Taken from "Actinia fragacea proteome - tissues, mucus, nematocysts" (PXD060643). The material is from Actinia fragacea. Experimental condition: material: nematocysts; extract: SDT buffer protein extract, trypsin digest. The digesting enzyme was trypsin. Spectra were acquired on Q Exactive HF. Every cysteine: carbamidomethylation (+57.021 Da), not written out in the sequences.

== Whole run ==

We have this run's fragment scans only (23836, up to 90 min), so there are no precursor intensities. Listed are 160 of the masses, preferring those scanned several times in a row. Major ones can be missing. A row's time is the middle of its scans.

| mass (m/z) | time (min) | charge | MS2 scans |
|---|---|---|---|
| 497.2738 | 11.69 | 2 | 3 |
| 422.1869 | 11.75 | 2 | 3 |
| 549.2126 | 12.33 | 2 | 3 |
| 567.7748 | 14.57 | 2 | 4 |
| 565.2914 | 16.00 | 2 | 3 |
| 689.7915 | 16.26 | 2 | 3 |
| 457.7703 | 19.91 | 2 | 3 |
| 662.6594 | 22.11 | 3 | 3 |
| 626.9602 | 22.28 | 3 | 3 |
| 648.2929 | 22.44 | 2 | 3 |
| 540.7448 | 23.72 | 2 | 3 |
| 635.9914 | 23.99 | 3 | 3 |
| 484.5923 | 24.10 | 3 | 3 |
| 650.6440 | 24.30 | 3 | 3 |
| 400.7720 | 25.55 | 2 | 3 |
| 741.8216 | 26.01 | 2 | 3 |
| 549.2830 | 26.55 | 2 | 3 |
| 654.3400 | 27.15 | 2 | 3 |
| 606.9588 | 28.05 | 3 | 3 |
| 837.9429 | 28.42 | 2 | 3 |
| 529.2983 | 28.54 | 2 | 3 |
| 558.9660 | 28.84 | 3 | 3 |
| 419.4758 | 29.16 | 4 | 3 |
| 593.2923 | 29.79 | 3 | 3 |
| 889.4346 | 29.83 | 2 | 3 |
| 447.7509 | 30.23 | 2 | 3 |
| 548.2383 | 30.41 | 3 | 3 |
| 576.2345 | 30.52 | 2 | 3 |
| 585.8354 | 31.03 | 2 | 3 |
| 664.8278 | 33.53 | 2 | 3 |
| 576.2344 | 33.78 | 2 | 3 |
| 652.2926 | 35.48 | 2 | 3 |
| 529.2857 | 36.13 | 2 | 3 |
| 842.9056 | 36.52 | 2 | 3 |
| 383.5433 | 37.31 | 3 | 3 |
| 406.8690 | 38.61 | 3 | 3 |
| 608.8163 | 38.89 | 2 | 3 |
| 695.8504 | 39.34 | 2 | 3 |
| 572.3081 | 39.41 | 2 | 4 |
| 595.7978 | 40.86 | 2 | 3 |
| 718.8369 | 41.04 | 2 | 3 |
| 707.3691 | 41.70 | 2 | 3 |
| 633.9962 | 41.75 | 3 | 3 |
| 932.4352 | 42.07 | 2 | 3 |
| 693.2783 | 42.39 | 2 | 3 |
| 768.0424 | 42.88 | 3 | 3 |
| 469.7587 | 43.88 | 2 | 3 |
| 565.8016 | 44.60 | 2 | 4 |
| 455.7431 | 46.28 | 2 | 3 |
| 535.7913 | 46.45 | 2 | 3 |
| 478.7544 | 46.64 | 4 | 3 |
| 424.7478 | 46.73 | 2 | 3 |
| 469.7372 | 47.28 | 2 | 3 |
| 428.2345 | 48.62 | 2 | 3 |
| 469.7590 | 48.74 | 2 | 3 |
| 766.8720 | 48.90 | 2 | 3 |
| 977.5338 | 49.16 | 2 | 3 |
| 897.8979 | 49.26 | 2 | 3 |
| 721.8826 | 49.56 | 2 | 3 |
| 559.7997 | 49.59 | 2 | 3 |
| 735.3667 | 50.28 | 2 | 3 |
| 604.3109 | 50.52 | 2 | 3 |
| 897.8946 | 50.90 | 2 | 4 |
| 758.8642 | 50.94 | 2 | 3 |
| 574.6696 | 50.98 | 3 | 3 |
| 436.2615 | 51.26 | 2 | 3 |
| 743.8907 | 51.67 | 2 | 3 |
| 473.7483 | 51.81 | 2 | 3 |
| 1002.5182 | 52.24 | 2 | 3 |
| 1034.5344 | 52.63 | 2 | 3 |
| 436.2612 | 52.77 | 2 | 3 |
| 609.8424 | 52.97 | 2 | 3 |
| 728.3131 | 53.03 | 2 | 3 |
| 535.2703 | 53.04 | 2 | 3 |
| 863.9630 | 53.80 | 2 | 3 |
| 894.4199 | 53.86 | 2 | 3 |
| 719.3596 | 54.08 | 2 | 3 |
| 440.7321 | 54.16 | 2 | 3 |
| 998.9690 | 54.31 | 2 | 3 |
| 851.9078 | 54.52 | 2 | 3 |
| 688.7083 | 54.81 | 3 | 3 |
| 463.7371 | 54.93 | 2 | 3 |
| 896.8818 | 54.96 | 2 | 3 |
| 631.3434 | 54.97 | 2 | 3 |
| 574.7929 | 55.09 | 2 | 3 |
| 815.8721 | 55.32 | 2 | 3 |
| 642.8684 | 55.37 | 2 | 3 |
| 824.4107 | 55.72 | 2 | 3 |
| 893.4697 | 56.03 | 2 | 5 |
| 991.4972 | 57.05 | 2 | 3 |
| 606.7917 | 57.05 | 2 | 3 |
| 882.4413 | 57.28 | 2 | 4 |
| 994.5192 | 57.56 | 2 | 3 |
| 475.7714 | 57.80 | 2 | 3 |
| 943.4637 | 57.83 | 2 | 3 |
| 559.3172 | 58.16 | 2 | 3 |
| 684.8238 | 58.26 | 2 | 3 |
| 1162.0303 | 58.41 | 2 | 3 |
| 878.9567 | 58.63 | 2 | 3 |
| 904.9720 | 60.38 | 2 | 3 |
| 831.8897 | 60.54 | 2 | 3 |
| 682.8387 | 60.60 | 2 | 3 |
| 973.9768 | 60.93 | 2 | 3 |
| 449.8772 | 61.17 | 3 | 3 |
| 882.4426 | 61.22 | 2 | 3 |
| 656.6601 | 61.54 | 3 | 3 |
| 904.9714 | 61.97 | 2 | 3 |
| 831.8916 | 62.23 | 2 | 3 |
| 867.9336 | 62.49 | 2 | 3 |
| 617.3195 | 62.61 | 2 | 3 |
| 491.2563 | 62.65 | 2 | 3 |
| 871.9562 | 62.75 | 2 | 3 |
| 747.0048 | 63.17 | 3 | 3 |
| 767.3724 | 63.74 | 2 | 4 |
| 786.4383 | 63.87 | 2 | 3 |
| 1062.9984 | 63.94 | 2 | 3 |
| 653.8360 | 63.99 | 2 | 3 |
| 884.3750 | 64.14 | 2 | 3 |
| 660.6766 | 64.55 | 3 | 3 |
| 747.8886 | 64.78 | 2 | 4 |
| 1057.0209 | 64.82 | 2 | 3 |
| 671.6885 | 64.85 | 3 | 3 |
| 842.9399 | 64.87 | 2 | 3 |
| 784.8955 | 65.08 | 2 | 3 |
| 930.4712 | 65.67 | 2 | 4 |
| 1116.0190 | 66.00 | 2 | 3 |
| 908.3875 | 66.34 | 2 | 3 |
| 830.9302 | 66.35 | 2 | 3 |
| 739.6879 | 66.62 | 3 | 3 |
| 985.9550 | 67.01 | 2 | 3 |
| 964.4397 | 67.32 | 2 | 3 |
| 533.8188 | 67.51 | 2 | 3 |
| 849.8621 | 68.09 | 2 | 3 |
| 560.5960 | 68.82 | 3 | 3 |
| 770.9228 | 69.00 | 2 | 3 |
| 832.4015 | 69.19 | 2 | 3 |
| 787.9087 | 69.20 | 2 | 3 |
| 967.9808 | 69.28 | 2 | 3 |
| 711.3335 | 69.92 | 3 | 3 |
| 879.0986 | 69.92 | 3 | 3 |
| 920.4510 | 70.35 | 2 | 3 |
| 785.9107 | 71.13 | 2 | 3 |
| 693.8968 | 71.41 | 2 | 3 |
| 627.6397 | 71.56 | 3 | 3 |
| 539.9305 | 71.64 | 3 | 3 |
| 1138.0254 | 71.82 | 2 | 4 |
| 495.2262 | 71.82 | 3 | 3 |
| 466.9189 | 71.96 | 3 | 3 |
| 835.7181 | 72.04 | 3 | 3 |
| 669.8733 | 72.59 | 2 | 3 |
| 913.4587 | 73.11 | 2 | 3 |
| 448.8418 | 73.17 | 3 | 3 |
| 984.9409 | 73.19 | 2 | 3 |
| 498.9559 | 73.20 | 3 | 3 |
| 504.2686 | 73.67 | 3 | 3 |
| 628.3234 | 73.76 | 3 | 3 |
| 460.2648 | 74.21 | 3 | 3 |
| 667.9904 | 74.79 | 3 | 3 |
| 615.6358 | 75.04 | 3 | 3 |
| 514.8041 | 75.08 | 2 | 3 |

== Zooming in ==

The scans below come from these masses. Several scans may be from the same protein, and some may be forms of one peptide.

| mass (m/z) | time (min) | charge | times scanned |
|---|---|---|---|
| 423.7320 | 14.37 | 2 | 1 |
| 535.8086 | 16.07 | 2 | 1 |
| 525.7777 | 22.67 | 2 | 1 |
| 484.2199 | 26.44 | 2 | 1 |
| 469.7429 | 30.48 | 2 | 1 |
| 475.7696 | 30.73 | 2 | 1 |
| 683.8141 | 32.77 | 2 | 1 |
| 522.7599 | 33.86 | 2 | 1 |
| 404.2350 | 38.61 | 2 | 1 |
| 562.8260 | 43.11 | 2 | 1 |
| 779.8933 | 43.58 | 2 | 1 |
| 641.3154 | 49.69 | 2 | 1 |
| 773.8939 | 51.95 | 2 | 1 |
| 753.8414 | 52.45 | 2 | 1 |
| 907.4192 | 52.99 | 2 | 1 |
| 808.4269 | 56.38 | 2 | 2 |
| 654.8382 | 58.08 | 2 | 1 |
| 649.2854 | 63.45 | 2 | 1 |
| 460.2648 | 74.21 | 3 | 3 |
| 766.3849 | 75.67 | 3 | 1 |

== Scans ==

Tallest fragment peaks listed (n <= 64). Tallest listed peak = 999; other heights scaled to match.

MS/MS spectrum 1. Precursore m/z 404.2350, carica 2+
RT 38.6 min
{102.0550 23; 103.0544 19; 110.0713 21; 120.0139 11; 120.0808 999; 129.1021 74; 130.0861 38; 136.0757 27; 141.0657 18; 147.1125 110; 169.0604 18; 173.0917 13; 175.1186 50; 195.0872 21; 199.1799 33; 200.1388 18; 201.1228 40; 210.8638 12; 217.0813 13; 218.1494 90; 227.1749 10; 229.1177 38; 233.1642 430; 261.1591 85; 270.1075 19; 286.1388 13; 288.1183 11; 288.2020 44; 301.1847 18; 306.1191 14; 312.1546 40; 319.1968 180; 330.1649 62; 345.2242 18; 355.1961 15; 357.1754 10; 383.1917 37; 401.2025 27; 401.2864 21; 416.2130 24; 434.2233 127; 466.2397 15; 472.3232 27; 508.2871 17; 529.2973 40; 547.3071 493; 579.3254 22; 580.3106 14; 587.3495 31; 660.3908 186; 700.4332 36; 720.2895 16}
Assignment: FLLDTAK - very high, 99%
Fragment ions:
120.0808 Imm-F
129.1021 y1-H2O
130.0861 y1-NH3
147.1125 y1
173.0917 int TA
199.1799 int LL-CO
200.1388 y2-H2O
201.1228 y2-NH3
217.0813 int DT
218.1494 y2
227.1749 int LL
229.1177 int LD
233.1642 a2
261.1591 b2
270.1075 int DTA-H2O
288.1183 int DTA
301.1847 y3-H2O
312.1546 int LDT-H2O
319.1968 y3
330.1649 int LDT
401.2025 int LDTA
416.2130 y4-H2O
434.2233 y4
529.2973 y5-H2O
547.3071 y5
660.3908 y6

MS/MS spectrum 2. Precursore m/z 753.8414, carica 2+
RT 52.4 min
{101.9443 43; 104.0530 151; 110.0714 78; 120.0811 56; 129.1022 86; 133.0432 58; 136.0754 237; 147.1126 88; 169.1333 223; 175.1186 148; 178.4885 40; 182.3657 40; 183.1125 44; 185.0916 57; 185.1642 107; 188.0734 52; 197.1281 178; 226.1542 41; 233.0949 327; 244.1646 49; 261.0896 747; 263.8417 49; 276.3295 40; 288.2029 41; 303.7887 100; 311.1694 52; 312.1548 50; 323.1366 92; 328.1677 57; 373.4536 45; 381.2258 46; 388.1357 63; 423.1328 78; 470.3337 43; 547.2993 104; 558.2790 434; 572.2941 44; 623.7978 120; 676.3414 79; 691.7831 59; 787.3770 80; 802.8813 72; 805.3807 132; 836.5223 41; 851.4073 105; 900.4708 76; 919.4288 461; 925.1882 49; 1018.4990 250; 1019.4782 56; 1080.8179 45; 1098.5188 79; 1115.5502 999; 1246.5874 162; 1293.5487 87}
Assignment: MEMPVNEEQMLR - very high, 99%
Fragment ions:
104.0530 Imm-M
169.1333 int PV-CO
175.1186 y1
197.1281 int PV
233.0949 a2
261.0896 b2
288.2029 y2
311.1694 int PVN
328.1677 int MPV
547.2993 y4
558.2790 y9++
623.7978 y10++
676.3414 y5
787.3770 y6-H2O
805.3807 y6
919.4288 y7
1018.4990 y8
1098.5188 y9-NH3
1115.5502 y9
1246.5874 y10

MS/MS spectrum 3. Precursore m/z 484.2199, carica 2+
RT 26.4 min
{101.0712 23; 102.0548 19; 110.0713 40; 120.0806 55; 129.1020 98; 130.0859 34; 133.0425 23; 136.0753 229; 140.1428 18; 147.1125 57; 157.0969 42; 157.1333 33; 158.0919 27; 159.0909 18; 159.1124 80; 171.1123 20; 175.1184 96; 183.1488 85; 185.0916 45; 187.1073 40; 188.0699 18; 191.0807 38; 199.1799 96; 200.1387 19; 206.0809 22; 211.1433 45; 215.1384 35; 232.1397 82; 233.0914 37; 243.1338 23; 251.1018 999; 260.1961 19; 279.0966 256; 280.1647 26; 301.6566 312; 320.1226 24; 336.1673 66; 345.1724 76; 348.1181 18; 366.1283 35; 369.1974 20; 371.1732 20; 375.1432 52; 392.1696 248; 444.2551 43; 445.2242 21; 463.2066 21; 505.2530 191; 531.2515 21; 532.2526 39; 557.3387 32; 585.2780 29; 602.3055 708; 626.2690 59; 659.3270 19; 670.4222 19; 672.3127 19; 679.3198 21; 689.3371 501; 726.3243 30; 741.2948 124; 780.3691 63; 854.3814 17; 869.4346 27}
Assignment: DYSPVCAR - high, 95%
Fragment ions:
133.0425 Imm-C(cam)
136.0753 Imm-Y
157.0969 int SP-CO
158.0919 y1-NH3
175.1184 y1
185.0916 int SP
251.1018 a2
279.0966 b2
301.6566 y5++
336.1673 y6-H2O++
345.1724 y6++
348.1181 b3-H2O
366.1283 b3
505.2530 y4
585.2780 y5-NH3
602.3055 y5
672.3127 y6-NH3
689.3371 y6

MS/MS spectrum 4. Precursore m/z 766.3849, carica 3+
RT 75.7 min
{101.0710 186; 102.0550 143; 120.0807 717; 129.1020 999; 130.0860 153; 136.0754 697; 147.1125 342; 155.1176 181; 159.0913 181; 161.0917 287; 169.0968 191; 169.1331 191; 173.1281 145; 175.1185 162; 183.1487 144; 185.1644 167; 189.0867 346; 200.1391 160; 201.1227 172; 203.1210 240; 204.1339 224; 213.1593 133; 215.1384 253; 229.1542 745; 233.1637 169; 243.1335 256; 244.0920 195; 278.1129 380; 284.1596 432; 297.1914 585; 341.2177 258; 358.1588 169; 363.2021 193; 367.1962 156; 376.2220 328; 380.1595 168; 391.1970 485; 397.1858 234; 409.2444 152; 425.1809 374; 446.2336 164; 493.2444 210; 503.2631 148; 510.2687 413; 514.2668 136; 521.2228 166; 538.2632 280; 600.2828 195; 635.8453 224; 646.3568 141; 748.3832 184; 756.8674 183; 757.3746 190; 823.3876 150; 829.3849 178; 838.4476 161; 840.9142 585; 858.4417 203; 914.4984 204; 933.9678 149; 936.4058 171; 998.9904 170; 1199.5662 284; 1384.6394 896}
Assignment: TSLESVPAKPETIDWEFYGK - very high, 99%
Fragment ions:
102.0550 Imm-E
120.0807 Imm-F
129.1020 y1-H2O
130.0860 y1-NH3
136.0754 Imm-Y
147.1125 y1
159.0913 Imm-W
161.0917 a2
189.0867 b2
204.1339 y2
284.1596 b3-H2O
297.1914 int PAK
367.1962 y3
514.2668 y4
756.8674 y12++
757.3746 y12++ 13C
829.3849 y6
840.9142 y14++
933.9678 y16++
1384.6394 y11

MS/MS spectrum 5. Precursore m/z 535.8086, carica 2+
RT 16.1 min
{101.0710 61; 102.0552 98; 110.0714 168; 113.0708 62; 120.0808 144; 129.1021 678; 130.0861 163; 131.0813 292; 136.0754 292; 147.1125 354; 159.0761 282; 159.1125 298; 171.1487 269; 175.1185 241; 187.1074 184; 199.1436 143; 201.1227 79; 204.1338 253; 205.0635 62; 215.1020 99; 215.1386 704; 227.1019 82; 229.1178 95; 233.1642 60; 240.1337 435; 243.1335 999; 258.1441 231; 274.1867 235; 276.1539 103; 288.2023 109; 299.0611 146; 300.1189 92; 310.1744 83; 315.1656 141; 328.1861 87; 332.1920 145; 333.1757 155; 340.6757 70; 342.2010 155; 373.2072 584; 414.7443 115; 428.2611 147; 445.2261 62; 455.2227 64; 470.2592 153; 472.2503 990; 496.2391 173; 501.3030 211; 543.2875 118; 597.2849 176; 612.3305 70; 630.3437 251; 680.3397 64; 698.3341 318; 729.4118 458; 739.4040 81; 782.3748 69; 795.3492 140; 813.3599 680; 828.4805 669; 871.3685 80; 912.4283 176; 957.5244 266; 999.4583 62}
Assignment: IEVVEKPEK - very high, 99%
Fragment ions:
102.0552 Imm-E
129.1021 y1-H2O
130.0861 y1-NH3
147.1125 y1
215.1386 a2
243.1335 b2
258.1441 y2-H2O
276.1539 y2
310.1744 int EVV-H2O
328.1861 int EVV
342.2010 b3
373.2072 y3
414.7443 y7++
470.2592 y8-H2O++
501.3030 y4
612.3305 y5-H2O
630.3437 y5
729.4118 y6
828.4805 y7
957.5244 y8
Likely co-fragmented peptide: ASVDTTYEGK, 2+, precursor 535.75. Ions: b2 159.0761, y2 204.1338, y3 333.1757, y4 496.2391, y5 597.2849, y6 698.3341, y7 813.3599, y8 912.4283, y9 999.4583

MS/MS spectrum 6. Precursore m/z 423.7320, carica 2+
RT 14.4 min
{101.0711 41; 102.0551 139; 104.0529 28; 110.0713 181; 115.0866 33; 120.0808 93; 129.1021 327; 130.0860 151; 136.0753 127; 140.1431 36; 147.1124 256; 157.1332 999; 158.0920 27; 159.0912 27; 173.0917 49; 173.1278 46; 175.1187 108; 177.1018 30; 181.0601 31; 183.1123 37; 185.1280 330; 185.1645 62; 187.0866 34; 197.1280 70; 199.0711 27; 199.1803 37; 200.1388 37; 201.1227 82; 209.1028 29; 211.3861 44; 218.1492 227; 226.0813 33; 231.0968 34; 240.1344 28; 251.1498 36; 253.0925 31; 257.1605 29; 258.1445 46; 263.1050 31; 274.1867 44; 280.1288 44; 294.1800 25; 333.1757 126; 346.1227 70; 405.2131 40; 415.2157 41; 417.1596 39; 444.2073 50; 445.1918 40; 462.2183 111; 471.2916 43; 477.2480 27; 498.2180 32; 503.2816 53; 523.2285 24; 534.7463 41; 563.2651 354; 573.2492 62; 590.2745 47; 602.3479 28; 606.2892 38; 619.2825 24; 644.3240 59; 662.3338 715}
Assignment: AIVTEDAK - very high, 99%
Fragment ions:
102.0551 Imm-E
129.1021 y1-H2O
130.0860 y1-NH3
147.1124 y1
157.1332 a2
185.1280 b2
200.1388 y2-H2O
201.1227 y2-NH3
218.1492 y2
231.0968 int TE
333.1757 y3
346.1227 int TED
415.2157 precursor-NH3++
417.1596 int TEDA
444.2073 y4-H2O
445.1918 y4-NH3
462.2183 y4
563.2651 y5
644.3240 y6-H2O
662.3338 y6

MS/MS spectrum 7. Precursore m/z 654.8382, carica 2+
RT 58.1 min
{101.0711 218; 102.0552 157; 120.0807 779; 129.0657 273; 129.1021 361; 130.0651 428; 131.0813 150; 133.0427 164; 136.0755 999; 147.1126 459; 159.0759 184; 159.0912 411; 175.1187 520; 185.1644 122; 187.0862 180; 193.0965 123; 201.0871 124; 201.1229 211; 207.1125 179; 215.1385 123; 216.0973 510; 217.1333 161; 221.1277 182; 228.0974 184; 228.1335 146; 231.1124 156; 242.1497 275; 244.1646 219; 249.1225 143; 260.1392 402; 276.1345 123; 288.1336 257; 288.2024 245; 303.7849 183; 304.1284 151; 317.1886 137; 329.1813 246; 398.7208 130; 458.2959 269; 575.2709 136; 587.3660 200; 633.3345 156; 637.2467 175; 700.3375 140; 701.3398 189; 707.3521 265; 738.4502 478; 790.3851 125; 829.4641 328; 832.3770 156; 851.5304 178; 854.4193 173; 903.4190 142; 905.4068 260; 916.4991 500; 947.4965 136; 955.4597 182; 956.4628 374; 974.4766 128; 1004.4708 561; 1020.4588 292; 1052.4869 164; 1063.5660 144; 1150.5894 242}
Assignment: GTSFSNQWLLR - very high, 99%
Fragment ions:
101.0711 Imm-Q
120.0807 Imm-F
131.0813 a2
159.0759 b2
159.0912 Imm-W
175.1187 y1
228.0974 b3-H2O
288.2024 y2
587.3660 y4
829.4641 y6
916.4991 y7
1063.5660 y8
1150.5894 y9

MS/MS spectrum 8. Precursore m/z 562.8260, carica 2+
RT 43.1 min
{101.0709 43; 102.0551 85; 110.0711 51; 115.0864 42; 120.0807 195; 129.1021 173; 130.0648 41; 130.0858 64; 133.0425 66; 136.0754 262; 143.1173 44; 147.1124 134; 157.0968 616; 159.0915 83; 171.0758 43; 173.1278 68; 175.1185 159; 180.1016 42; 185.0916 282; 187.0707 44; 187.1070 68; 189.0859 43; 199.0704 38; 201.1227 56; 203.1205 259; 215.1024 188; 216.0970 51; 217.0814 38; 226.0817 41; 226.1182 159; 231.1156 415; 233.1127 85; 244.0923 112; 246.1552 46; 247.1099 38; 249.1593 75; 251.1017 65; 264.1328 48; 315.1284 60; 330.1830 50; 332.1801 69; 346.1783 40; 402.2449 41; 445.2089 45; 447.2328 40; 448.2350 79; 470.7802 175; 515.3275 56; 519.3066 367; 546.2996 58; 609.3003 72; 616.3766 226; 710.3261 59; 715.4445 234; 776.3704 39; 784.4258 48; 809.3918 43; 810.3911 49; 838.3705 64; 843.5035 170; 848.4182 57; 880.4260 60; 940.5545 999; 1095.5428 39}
Assignment: SPPQVTLGGLR - very high, 99%
Fragment ions:
101.0709 Imm-Q
157.0968 a2
173.1278 int VT-CO
175.1185 y1
185.0916 b2
201.1227 int VT
226.1182 int PQ
264.1328 b3-H2O
402.2449 y4
470.7802 y9++
515.3275 y5
519.3066 y10++
616.3766 y6
715.4445 y7
843.5035 y8
940.5545 y9

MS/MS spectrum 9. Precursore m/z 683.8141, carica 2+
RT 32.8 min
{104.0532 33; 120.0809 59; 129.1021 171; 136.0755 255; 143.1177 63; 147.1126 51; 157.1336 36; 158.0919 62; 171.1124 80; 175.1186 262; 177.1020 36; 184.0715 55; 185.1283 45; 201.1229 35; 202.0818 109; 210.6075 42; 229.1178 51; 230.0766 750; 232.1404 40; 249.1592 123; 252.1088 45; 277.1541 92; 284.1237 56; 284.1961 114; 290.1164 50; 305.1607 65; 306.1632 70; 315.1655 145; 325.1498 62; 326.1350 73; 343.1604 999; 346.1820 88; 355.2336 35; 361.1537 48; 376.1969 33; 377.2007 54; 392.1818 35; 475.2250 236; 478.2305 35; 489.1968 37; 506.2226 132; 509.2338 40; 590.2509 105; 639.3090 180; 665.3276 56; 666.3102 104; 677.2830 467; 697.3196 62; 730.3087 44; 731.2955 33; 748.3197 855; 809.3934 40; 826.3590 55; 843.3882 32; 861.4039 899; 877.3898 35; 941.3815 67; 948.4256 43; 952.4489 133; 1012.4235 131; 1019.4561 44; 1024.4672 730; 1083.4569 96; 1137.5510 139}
Assignment: NDLYLASDENGR - very high, 99%
Fragment ions:
136.0755 Imm-Y
157.1336 int LA-CO
158.0919 y1-NH3
175.1186 y1
185.1283 int LA
201.1229 int DL-CO
202.0818 a2
229.1178 int DL
230.0766 b2
232.1404 y2
249.1592 int LY-CO
277.1541 int LY
315.1655 a3
325.1498 b3-H2O
326.1350 b3-NH3
343.1604 b3
346.1820 y3
392.1818 int DLY
475.2250 y4
478.2305 a4
489.1968 b4-NH3
506.2226 b4
590.2509 y5
677.2830 y6
730.3087 y7-H2O
731.2955 y7-NH3
748.3197 y7
843.3882 y8-H2O
861.4039 y8
1024.4672 y9
1137.5510 y10

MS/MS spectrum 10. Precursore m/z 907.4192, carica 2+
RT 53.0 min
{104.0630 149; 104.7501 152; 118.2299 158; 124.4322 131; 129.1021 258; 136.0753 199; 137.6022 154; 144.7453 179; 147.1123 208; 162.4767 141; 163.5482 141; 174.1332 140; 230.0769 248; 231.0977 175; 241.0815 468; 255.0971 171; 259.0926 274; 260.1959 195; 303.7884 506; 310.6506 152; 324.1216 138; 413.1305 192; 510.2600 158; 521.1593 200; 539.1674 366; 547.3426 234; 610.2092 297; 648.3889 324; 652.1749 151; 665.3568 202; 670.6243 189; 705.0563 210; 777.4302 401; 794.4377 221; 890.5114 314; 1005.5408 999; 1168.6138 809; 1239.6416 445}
Assignment: EEGDGSAYDIETSSIIK - very high, 99%
Fragment ions:
129.1021 y1-H2O
136.0753 Imm-Y
147.1123 y1
230.0769 int GDG
231.0977 a2
241.0815 b2-H2O
259.0926 b2
260.1959 y2
413.1305 b4-H2O
547.3426 y5
648.3889 y6
777.4302 y7
890.5114 y8
1005.5408 y9
1168.6138 y10
1239.6416 y11

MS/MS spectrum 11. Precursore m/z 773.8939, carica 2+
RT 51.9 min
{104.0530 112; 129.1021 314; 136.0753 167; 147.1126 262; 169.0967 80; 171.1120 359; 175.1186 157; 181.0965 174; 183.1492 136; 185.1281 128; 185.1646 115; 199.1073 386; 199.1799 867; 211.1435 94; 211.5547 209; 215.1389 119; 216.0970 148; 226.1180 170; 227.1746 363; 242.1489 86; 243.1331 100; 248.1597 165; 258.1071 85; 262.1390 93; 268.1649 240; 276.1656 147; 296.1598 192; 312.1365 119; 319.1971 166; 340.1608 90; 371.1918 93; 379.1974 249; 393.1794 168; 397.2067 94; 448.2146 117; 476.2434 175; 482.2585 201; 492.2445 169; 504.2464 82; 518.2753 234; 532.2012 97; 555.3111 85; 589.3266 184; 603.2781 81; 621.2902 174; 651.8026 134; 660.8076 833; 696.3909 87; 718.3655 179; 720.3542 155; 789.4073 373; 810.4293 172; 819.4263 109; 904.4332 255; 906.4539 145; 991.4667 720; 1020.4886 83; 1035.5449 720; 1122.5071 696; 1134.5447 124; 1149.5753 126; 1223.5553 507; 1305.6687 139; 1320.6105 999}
Assignment: LIPTMSDAEIAETR - very high, 99%
Fragment ions:
104.0530 Imm-M
171.1120 int PT-CO
175.1186 y1
181.0965 int PT-H2O
183.1492 int IP-CO
185.1281 int IA
199.1073 int PT
199.1799 a2
211.1435 int IP
215.1389 int EI-CO
227.1746 b2
243.1331 int EI
276.1656 y2
476.2434 y4
589.3266 y5
603.2781 y11-H2O++
651.8026 y12-H2O++
660.8076 y12++
718.3655 y6
789.4073 y7
904.4332 y8
991.4667 y9
1122.5071 y10
1223.5553 y11
1320.6105 y12

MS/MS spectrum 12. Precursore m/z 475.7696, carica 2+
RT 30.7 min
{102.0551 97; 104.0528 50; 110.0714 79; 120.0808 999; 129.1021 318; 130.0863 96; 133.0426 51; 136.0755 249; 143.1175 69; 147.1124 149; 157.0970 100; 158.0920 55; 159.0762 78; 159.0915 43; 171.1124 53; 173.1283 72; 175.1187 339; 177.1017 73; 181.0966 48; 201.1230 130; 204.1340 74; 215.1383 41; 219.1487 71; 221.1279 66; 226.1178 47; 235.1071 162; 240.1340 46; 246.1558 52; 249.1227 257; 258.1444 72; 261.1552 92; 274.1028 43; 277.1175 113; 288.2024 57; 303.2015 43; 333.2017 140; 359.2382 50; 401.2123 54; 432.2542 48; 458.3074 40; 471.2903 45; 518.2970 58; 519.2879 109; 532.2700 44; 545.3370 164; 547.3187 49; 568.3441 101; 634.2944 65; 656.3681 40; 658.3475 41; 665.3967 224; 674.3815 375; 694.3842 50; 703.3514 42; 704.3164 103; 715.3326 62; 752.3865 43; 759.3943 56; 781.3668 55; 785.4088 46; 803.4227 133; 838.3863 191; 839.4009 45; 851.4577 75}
Assignment: VGASSVFVGK - very high, 99%
Fragment ions:
120.0808 Imm-F
129.1021 a2
130.0863 y1-NH3
147.1124 y1
157.0970 b2
204.1340 y2
303.2015 y3
851.4577 y9
Likely co-fragmented peptide: FEESVIAR, 2+, precursor 475.75. Ions: y1 175.1187, y2 246.1558, b2 277.1175, y3 359.2382, y4 458.3074, y5 545.3370, y6 674.3815, y7 803.4227

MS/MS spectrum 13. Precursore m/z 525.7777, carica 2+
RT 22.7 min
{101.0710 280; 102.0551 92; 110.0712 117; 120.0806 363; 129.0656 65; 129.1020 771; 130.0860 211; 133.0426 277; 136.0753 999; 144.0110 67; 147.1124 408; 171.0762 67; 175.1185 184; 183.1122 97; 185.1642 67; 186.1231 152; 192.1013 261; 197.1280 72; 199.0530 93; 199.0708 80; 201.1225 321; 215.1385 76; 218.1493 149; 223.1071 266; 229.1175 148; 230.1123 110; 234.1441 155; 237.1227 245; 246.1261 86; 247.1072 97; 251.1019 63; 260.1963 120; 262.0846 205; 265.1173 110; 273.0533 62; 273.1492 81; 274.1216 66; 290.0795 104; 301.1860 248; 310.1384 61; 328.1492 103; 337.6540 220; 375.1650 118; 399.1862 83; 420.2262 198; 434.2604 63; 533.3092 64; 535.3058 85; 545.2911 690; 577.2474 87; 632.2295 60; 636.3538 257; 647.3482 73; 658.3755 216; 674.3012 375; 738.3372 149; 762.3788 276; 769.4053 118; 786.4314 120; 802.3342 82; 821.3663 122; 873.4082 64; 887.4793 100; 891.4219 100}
Assignment: YTQLPTEAK - very high, 99%
Fragment ions:
101.0710 Imm-Q
102.0551 Imm-E
129.1020 y1-H2O
130.0860 y1-NH3
136.0753 Imm-Y
147.1124 y1
201.1225 y2-NH3
218.1493 y2
237.1227 a2
247.1072 b2-H2O
265.1173 b2
273.1492 y5++
310.1384 int PTE-H2O
328.1492 int PTE
375.1650 b3-H2O
399.1862 int PTEA
545.2911 y5
658.3755 y6
769.4053 y7-NH3
786.4314 y7
887.4793 y8
Likely co-fragmented peptide: CEDNICIK, 2+, precursor 526.23. Ions: y2 260.1963, b2 290.0795, y3 420.2262, y4 533.3092, b5 632.2295, y5 647.3482, y6 762.3788, y7 891.4219

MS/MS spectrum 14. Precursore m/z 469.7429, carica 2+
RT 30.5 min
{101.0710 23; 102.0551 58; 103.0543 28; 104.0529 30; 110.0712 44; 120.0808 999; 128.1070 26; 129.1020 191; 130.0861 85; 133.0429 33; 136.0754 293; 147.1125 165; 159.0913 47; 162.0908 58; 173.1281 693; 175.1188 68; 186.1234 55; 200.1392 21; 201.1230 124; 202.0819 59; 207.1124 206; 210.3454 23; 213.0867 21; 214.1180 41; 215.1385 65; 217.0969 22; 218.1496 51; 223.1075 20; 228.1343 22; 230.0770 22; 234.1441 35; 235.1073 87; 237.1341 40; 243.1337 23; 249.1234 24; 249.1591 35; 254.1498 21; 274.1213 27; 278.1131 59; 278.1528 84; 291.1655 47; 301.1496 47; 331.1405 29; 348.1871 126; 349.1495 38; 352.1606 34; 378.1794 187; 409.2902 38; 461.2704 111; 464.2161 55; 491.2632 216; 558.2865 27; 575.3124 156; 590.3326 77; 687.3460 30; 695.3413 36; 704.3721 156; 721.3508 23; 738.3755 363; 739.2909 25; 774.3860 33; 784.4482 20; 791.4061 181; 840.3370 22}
Assignment: FSNVLCAK - very high, 99%
Fragment ions:
120.0808 Imm-F
129.1020 y1-H2O
130.0861 y1-NH3
133.0429 Imm-C(cam)
147.1125 y1
186.1234 int NV-CO
200.1392 y2-H2O
201.1230 y2-NH3
202.0819 int SN
207.1124 a2
214.1180 int NV
217.0969 b2-H2O
218.1496 y2
235.1073 b2
274.1213 int LC
301.1496 int SNV
331.1405 b3-H2O
349.1495 b3
378.1794 y3
491.2632 y4
590.3326 y5
687.3460 y6-NH3
704.3721 y6
774.3860 y7-NH3
791.4061 y7

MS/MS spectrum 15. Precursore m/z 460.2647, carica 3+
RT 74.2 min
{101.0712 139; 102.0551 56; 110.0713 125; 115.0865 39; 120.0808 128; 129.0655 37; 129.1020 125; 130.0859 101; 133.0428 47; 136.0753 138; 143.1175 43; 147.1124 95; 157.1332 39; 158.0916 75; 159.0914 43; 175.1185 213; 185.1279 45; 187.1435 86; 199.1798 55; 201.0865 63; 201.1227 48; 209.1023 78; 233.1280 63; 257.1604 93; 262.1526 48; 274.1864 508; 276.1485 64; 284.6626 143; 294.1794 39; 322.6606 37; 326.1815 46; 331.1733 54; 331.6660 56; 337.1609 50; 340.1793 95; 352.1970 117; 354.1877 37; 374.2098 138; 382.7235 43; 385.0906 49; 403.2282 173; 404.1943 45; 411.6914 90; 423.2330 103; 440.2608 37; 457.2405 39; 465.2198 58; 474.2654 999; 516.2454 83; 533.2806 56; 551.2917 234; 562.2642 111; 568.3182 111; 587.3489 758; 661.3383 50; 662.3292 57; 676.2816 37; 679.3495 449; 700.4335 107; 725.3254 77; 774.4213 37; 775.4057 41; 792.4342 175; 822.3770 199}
Assignment: AGIVFVLNDFKR - high, 90%
Fragment ions:
101.0712 a2
120.0808 Imm-F
129.0655 b2
158.0916 y1-NH3
175.1185 y1
331.1733 y5-H2O++
331.6660 y5-NH3++
340.1793 y5++
587.3489 b6
661.3383 y5-H2O
662.3292 y5-NH3
679.3495 y5
700.4335 b7
774.4213 y6-H2O
775.4057 y6-NH3
792.4342 y6

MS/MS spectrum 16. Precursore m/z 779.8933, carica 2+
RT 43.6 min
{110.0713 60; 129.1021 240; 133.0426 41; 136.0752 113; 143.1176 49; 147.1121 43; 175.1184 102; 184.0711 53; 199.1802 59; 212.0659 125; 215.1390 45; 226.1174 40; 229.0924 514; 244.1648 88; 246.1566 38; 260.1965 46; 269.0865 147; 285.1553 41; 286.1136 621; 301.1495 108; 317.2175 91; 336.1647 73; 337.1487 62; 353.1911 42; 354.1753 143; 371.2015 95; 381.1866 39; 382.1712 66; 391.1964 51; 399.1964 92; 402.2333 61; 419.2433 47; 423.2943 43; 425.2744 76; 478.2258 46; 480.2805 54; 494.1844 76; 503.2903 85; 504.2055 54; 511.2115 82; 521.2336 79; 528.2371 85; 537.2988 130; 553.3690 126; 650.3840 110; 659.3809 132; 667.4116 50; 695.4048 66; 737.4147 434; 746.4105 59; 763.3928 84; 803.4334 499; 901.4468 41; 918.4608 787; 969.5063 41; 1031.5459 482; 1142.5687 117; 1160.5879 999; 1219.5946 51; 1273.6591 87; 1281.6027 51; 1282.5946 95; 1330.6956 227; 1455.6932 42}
Assignment: NNGIEIDGSGVNTIR - very high, 99%
Fragment ions:
175.1184 y1
212.0659 b2-NH3
215.1390 int TI
229.0924 b2
269.0865 b3-NH3
285.1553 int NGI
286.1136 b3
301.1495 int GSGV
371.2015 a4
381.1866 b4-H2O
382.1712 b4-NH3
399.1964 b4
503.2903 y4
511.2115 b5-NH3
528.2371 b5
659.3809 y6
746.4105 y7
803.4334 y8
918.4608 y9
1031.5459 y10
1142.5687 y11-H2O
1160.5879 y11
1273.6591 y12
1330.6956 y13

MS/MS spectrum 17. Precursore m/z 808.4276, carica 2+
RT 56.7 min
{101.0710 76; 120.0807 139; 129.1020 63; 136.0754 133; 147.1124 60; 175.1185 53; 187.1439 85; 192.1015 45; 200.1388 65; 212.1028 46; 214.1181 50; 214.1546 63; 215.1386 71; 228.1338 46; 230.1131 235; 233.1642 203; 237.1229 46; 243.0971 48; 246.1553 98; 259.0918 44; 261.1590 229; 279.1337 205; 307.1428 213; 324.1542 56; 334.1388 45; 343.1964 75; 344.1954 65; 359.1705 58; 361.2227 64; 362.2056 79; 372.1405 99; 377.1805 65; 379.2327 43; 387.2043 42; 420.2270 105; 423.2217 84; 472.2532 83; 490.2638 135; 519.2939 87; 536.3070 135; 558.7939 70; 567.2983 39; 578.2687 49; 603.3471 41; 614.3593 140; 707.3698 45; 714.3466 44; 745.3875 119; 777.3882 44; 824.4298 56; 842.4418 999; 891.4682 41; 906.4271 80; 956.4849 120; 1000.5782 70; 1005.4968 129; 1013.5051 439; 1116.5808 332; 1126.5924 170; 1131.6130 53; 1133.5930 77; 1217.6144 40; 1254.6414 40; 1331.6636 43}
Assignment: LFTQIGNPPEVICK - very high, 99%
Fragment ions:
101.0710 Imm-Q
120.0807 Imm-F
129.1020 y1-H2O
147.1124 y1
212.1028 int NP
230.1131 int TQ
233.1642 a2
261.1590 b2
307.1428 y2
324.1542 int PPE
343.1964 int TQI
344.1954 b3-H2O
359.1705 int FTQ-H2O
362.2056 b3
377.1805 int FTQ
420.2270 y3
423.2217 int PPEV
472.2532 b4-H2O
490.2638 b4
519.2939 y4
536.3070 int PPEVI
603.3471 b5
745.3875 y6
824.4298 y7-H2O
842.4418 y7
956.4849 y8
1013.5051 y9
1126.5924 y10
1254.6414 y11

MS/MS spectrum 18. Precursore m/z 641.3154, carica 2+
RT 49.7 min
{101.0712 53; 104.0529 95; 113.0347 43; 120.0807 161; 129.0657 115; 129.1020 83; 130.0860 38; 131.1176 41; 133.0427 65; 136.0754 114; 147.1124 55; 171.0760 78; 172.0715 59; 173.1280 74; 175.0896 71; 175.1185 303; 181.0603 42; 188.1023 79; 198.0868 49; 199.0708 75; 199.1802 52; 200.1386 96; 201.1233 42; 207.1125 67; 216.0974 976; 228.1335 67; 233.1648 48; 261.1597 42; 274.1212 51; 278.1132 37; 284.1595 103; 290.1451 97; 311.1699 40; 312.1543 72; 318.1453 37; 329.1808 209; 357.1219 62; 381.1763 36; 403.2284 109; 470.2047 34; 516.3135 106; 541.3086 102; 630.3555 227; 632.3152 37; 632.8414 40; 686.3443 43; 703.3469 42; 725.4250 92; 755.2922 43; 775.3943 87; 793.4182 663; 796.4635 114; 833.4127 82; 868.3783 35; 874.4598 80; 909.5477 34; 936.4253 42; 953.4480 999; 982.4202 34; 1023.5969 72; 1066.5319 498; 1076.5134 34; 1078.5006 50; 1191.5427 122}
Assignment: TNICYNLLDR - very high, 99%
Fragment ions:
133.0427 Imm-C(cam)
136.0754 Imm-Y
175.1185 y1
188.1023 a2
198.0868 b2-H2O
199.0708 b2-NH3
200.1386 int NI-CO
216.0974 b2
228.1335 int NI
274.1212 int IC
278.1132 int YN
290.1451 y2
311.1699 b3-H2O
312.1543 b3-NH3
329.1808 b3
403.2284 y3
516.3135 y4
630.3555 y5
632.3152 precursor-H2O++
793.4182 y6
936.4253 y7-NH3
953.4480 y7
1066.5319 y8

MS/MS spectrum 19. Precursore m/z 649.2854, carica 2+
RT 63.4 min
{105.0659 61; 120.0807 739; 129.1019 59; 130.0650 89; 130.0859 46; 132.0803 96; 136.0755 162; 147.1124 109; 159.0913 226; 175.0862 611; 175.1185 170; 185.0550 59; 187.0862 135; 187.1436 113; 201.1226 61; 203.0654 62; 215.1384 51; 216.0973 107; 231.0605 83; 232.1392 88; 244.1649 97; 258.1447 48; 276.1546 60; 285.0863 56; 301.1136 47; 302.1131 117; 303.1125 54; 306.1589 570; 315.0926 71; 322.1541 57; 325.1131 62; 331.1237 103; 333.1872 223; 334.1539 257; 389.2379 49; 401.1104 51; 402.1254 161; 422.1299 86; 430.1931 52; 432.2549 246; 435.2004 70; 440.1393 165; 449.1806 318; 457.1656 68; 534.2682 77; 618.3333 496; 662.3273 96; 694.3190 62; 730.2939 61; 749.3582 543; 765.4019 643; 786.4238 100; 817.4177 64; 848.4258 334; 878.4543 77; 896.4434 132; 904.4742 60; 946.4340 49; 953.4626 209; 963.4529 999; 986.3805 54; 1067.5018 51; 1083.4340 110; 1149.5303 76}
Assignment: DN[Deamidated]NGMFWVTGR - very high, 98%
Fragment ions:
120.0807 Imm-F
159.0913 Imm-W
175.1185 y1
203.0654 a2
231.0605 b2
232.1392 y2
258.1447 int VTG
303.1125 int NGM
333.1872 y3
402.1254 b4
432.2549 y4
534.2682 int FWVT
618.3333 y5
765.4019 y6
896.4434 y7
953.4626 y8
1067.5018 y9

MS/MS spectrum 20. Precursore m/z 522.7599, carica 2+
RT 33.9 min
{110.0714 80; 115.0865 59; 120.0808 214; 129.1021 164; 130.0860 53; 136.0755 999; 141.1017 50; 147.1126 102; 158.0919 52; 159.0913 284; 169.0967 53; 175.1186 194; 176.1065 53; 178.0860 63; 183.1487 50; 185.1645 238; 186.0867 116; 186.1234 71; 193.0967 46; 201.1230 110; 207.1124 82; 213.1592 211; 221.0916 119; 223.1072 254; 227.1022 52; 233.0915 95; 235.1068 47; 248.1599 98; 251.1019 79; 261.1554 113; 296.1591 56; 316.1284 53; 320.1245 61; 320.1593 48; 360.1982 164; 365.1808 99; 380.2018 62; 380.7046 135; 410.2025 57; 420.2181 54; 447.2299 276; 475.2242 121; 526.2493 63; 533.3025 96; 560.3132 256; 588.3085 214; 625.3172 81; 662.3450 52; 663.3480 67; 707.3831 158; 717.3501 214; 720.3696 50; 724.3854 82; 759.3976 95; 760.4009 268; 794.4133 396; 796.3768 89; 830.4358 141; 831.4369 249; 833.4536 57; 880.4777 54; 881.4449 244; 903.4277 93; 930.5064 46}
Assignment: YSSFLSNAR - very high, 99%
Fragment ions:
120.0808 Imm-F
136.0755 Imm-Y
158.0919 y1-NH3
175.1186 y1
186.0867 int NA
201.1230 int LS
207.1124 int SF-CO
223.1072 a2
233.0915 b2-H2O
235.1068 int SF
251.1019 b2
320.1245 b3-H2O
360.1982 y3
447.2299 y4
560.3132 y5
707.3831 y6
794.4133 y7
881.4449 y8

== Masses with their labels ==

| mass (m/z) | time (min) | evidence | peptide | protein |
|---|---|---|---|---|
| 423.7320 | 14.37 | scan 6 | AIVTEDAK | Ras-related protein Rab-25 (A0A6P8HW68) |
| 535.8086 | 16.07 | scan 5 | IEVVEKPEK | peptidylprolyl isomerase (A0A6P8HPY9) |
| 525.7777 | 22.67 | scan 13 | YTQLPTEAK | Zinc finger ZZ-type and EF-hand domain-containing protein 1-like (A0A6P8IM40) |
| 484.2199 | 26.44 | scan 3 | DYSPVCAR | Uncharacterized protein LOC116293550 (A0A6P8HW98) |
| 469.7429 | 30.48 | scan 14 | FSNVLCAK | acetate--CoA ligase (A0A6P8HD40) |
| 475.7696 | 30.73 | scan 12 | VGASSVFVGK | Uncharacterized protein LOC116293550 (A0A6P8HW98) |
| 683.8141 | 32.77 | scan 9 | NDLYLASDENGR | a variant or close relative of Uncharacterized protein LOC116287747 (A0A6P8H1M2) |
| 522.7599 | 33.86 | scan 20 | YSSFLSNAR | (S)-3-amino-2-methylpropionate transaminase (A0A6P8IL65) |
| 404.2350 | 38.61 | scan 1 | FLLDTAK | Zinc finger ZZ-type and EF-hand domain-containing protein 1-like (A0A6P8IM40) |
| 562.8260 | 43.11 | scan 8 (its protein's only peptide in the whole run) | SPPQVTLGGLR | Chromatin target of PRMT1 protein-like (A0A6P8IDB7) (rests on one peptide) |
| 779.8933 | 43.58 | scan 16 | NNGIEIDGSGVNTIR | (S)-3-amino-2-methylpropionate transaminase (A0A6P8IL65) |
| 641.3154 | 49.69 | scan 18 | TNICYNLLDR | acetate--CoA ligase (A0A6P8HD40) |
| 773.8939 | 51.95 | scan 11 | LIPTMSDAEIAETR | Zinc finger ZZ-type and EF-hand domain-containing protein 1-like (A0A6P8IM40) |
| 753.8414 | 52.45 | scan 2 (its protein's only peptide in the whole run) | MEMPVNEEQMLR | Uncharacterized protein LOC116292248 (A0A6P8HRW4) (rests on one peptide) |
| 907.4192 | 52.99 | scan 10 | EEGDGSAYDIETSSIIK | Ras-related GTP-binding protein C-like (A0A6P8IFX9) |
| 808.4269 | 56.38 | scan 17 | LFTQIGNPPEVICK | Uncharacterized protein LOC116289179 (A0A6P8H6A1) |
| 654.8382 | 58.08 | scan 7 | GTSFSNQWLLR | Zinc finger ZZ-type and EF-hand domain-containing protein 1-like (A0A6P8IM40) |
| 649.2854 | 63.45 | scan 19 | DN[Deamidated]NGMFWVTGR | acetate--CoA ligase (A0A6P8HD40) |
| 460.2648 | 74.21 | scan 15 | AGIVFVLNDFKR | Zinc finger ZZ-type and EF-hand domain-containing protein 1-like (A0A6P8IM40) |
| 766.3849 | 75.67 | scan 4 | TSLESVPAKPETIDWEFYGK | ATP synthase subunit d, mitochondrial (A0A6P8ILQ7) |

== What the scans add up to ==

- Scans 1, 7, 11, 13 and 15: 5 peptides of Zinc finger ZZ-type and EF-hand domain-containing protein 1-like (LOC116302687, A0A6P8IM40, Actinia tenebrosa). These scans cover residues 589-600, 1626-1632, 1874-1882, 2401-2411 and 2582-2595 of its 3049 residues.
- Scans 3 and 12: 2 peptides of Uncharacterized protein LOC116293550 (LOC116293550, A0A6P8HW98, Actinia tenebrosa). These scans cover residues 138-145 and 224-233 of its 443 residues.
- Scans 14, 18 and 19: 3 peptides of acetate--CoA ligase (LOC116287894, A0A6P8HD40, Actinia tenebrosa). These scans cover residues 89-98, 135-142 and 542-552 of its 689 residues.
- Scans 16 and 20: 2 peptides of (S)-3-amino-2-methylpropionate transaminase (LOC116302379, A0A6P8IL65, Actinia tenebrosa). These scans cover residues 434-442 and 467-481 of its 504 residues.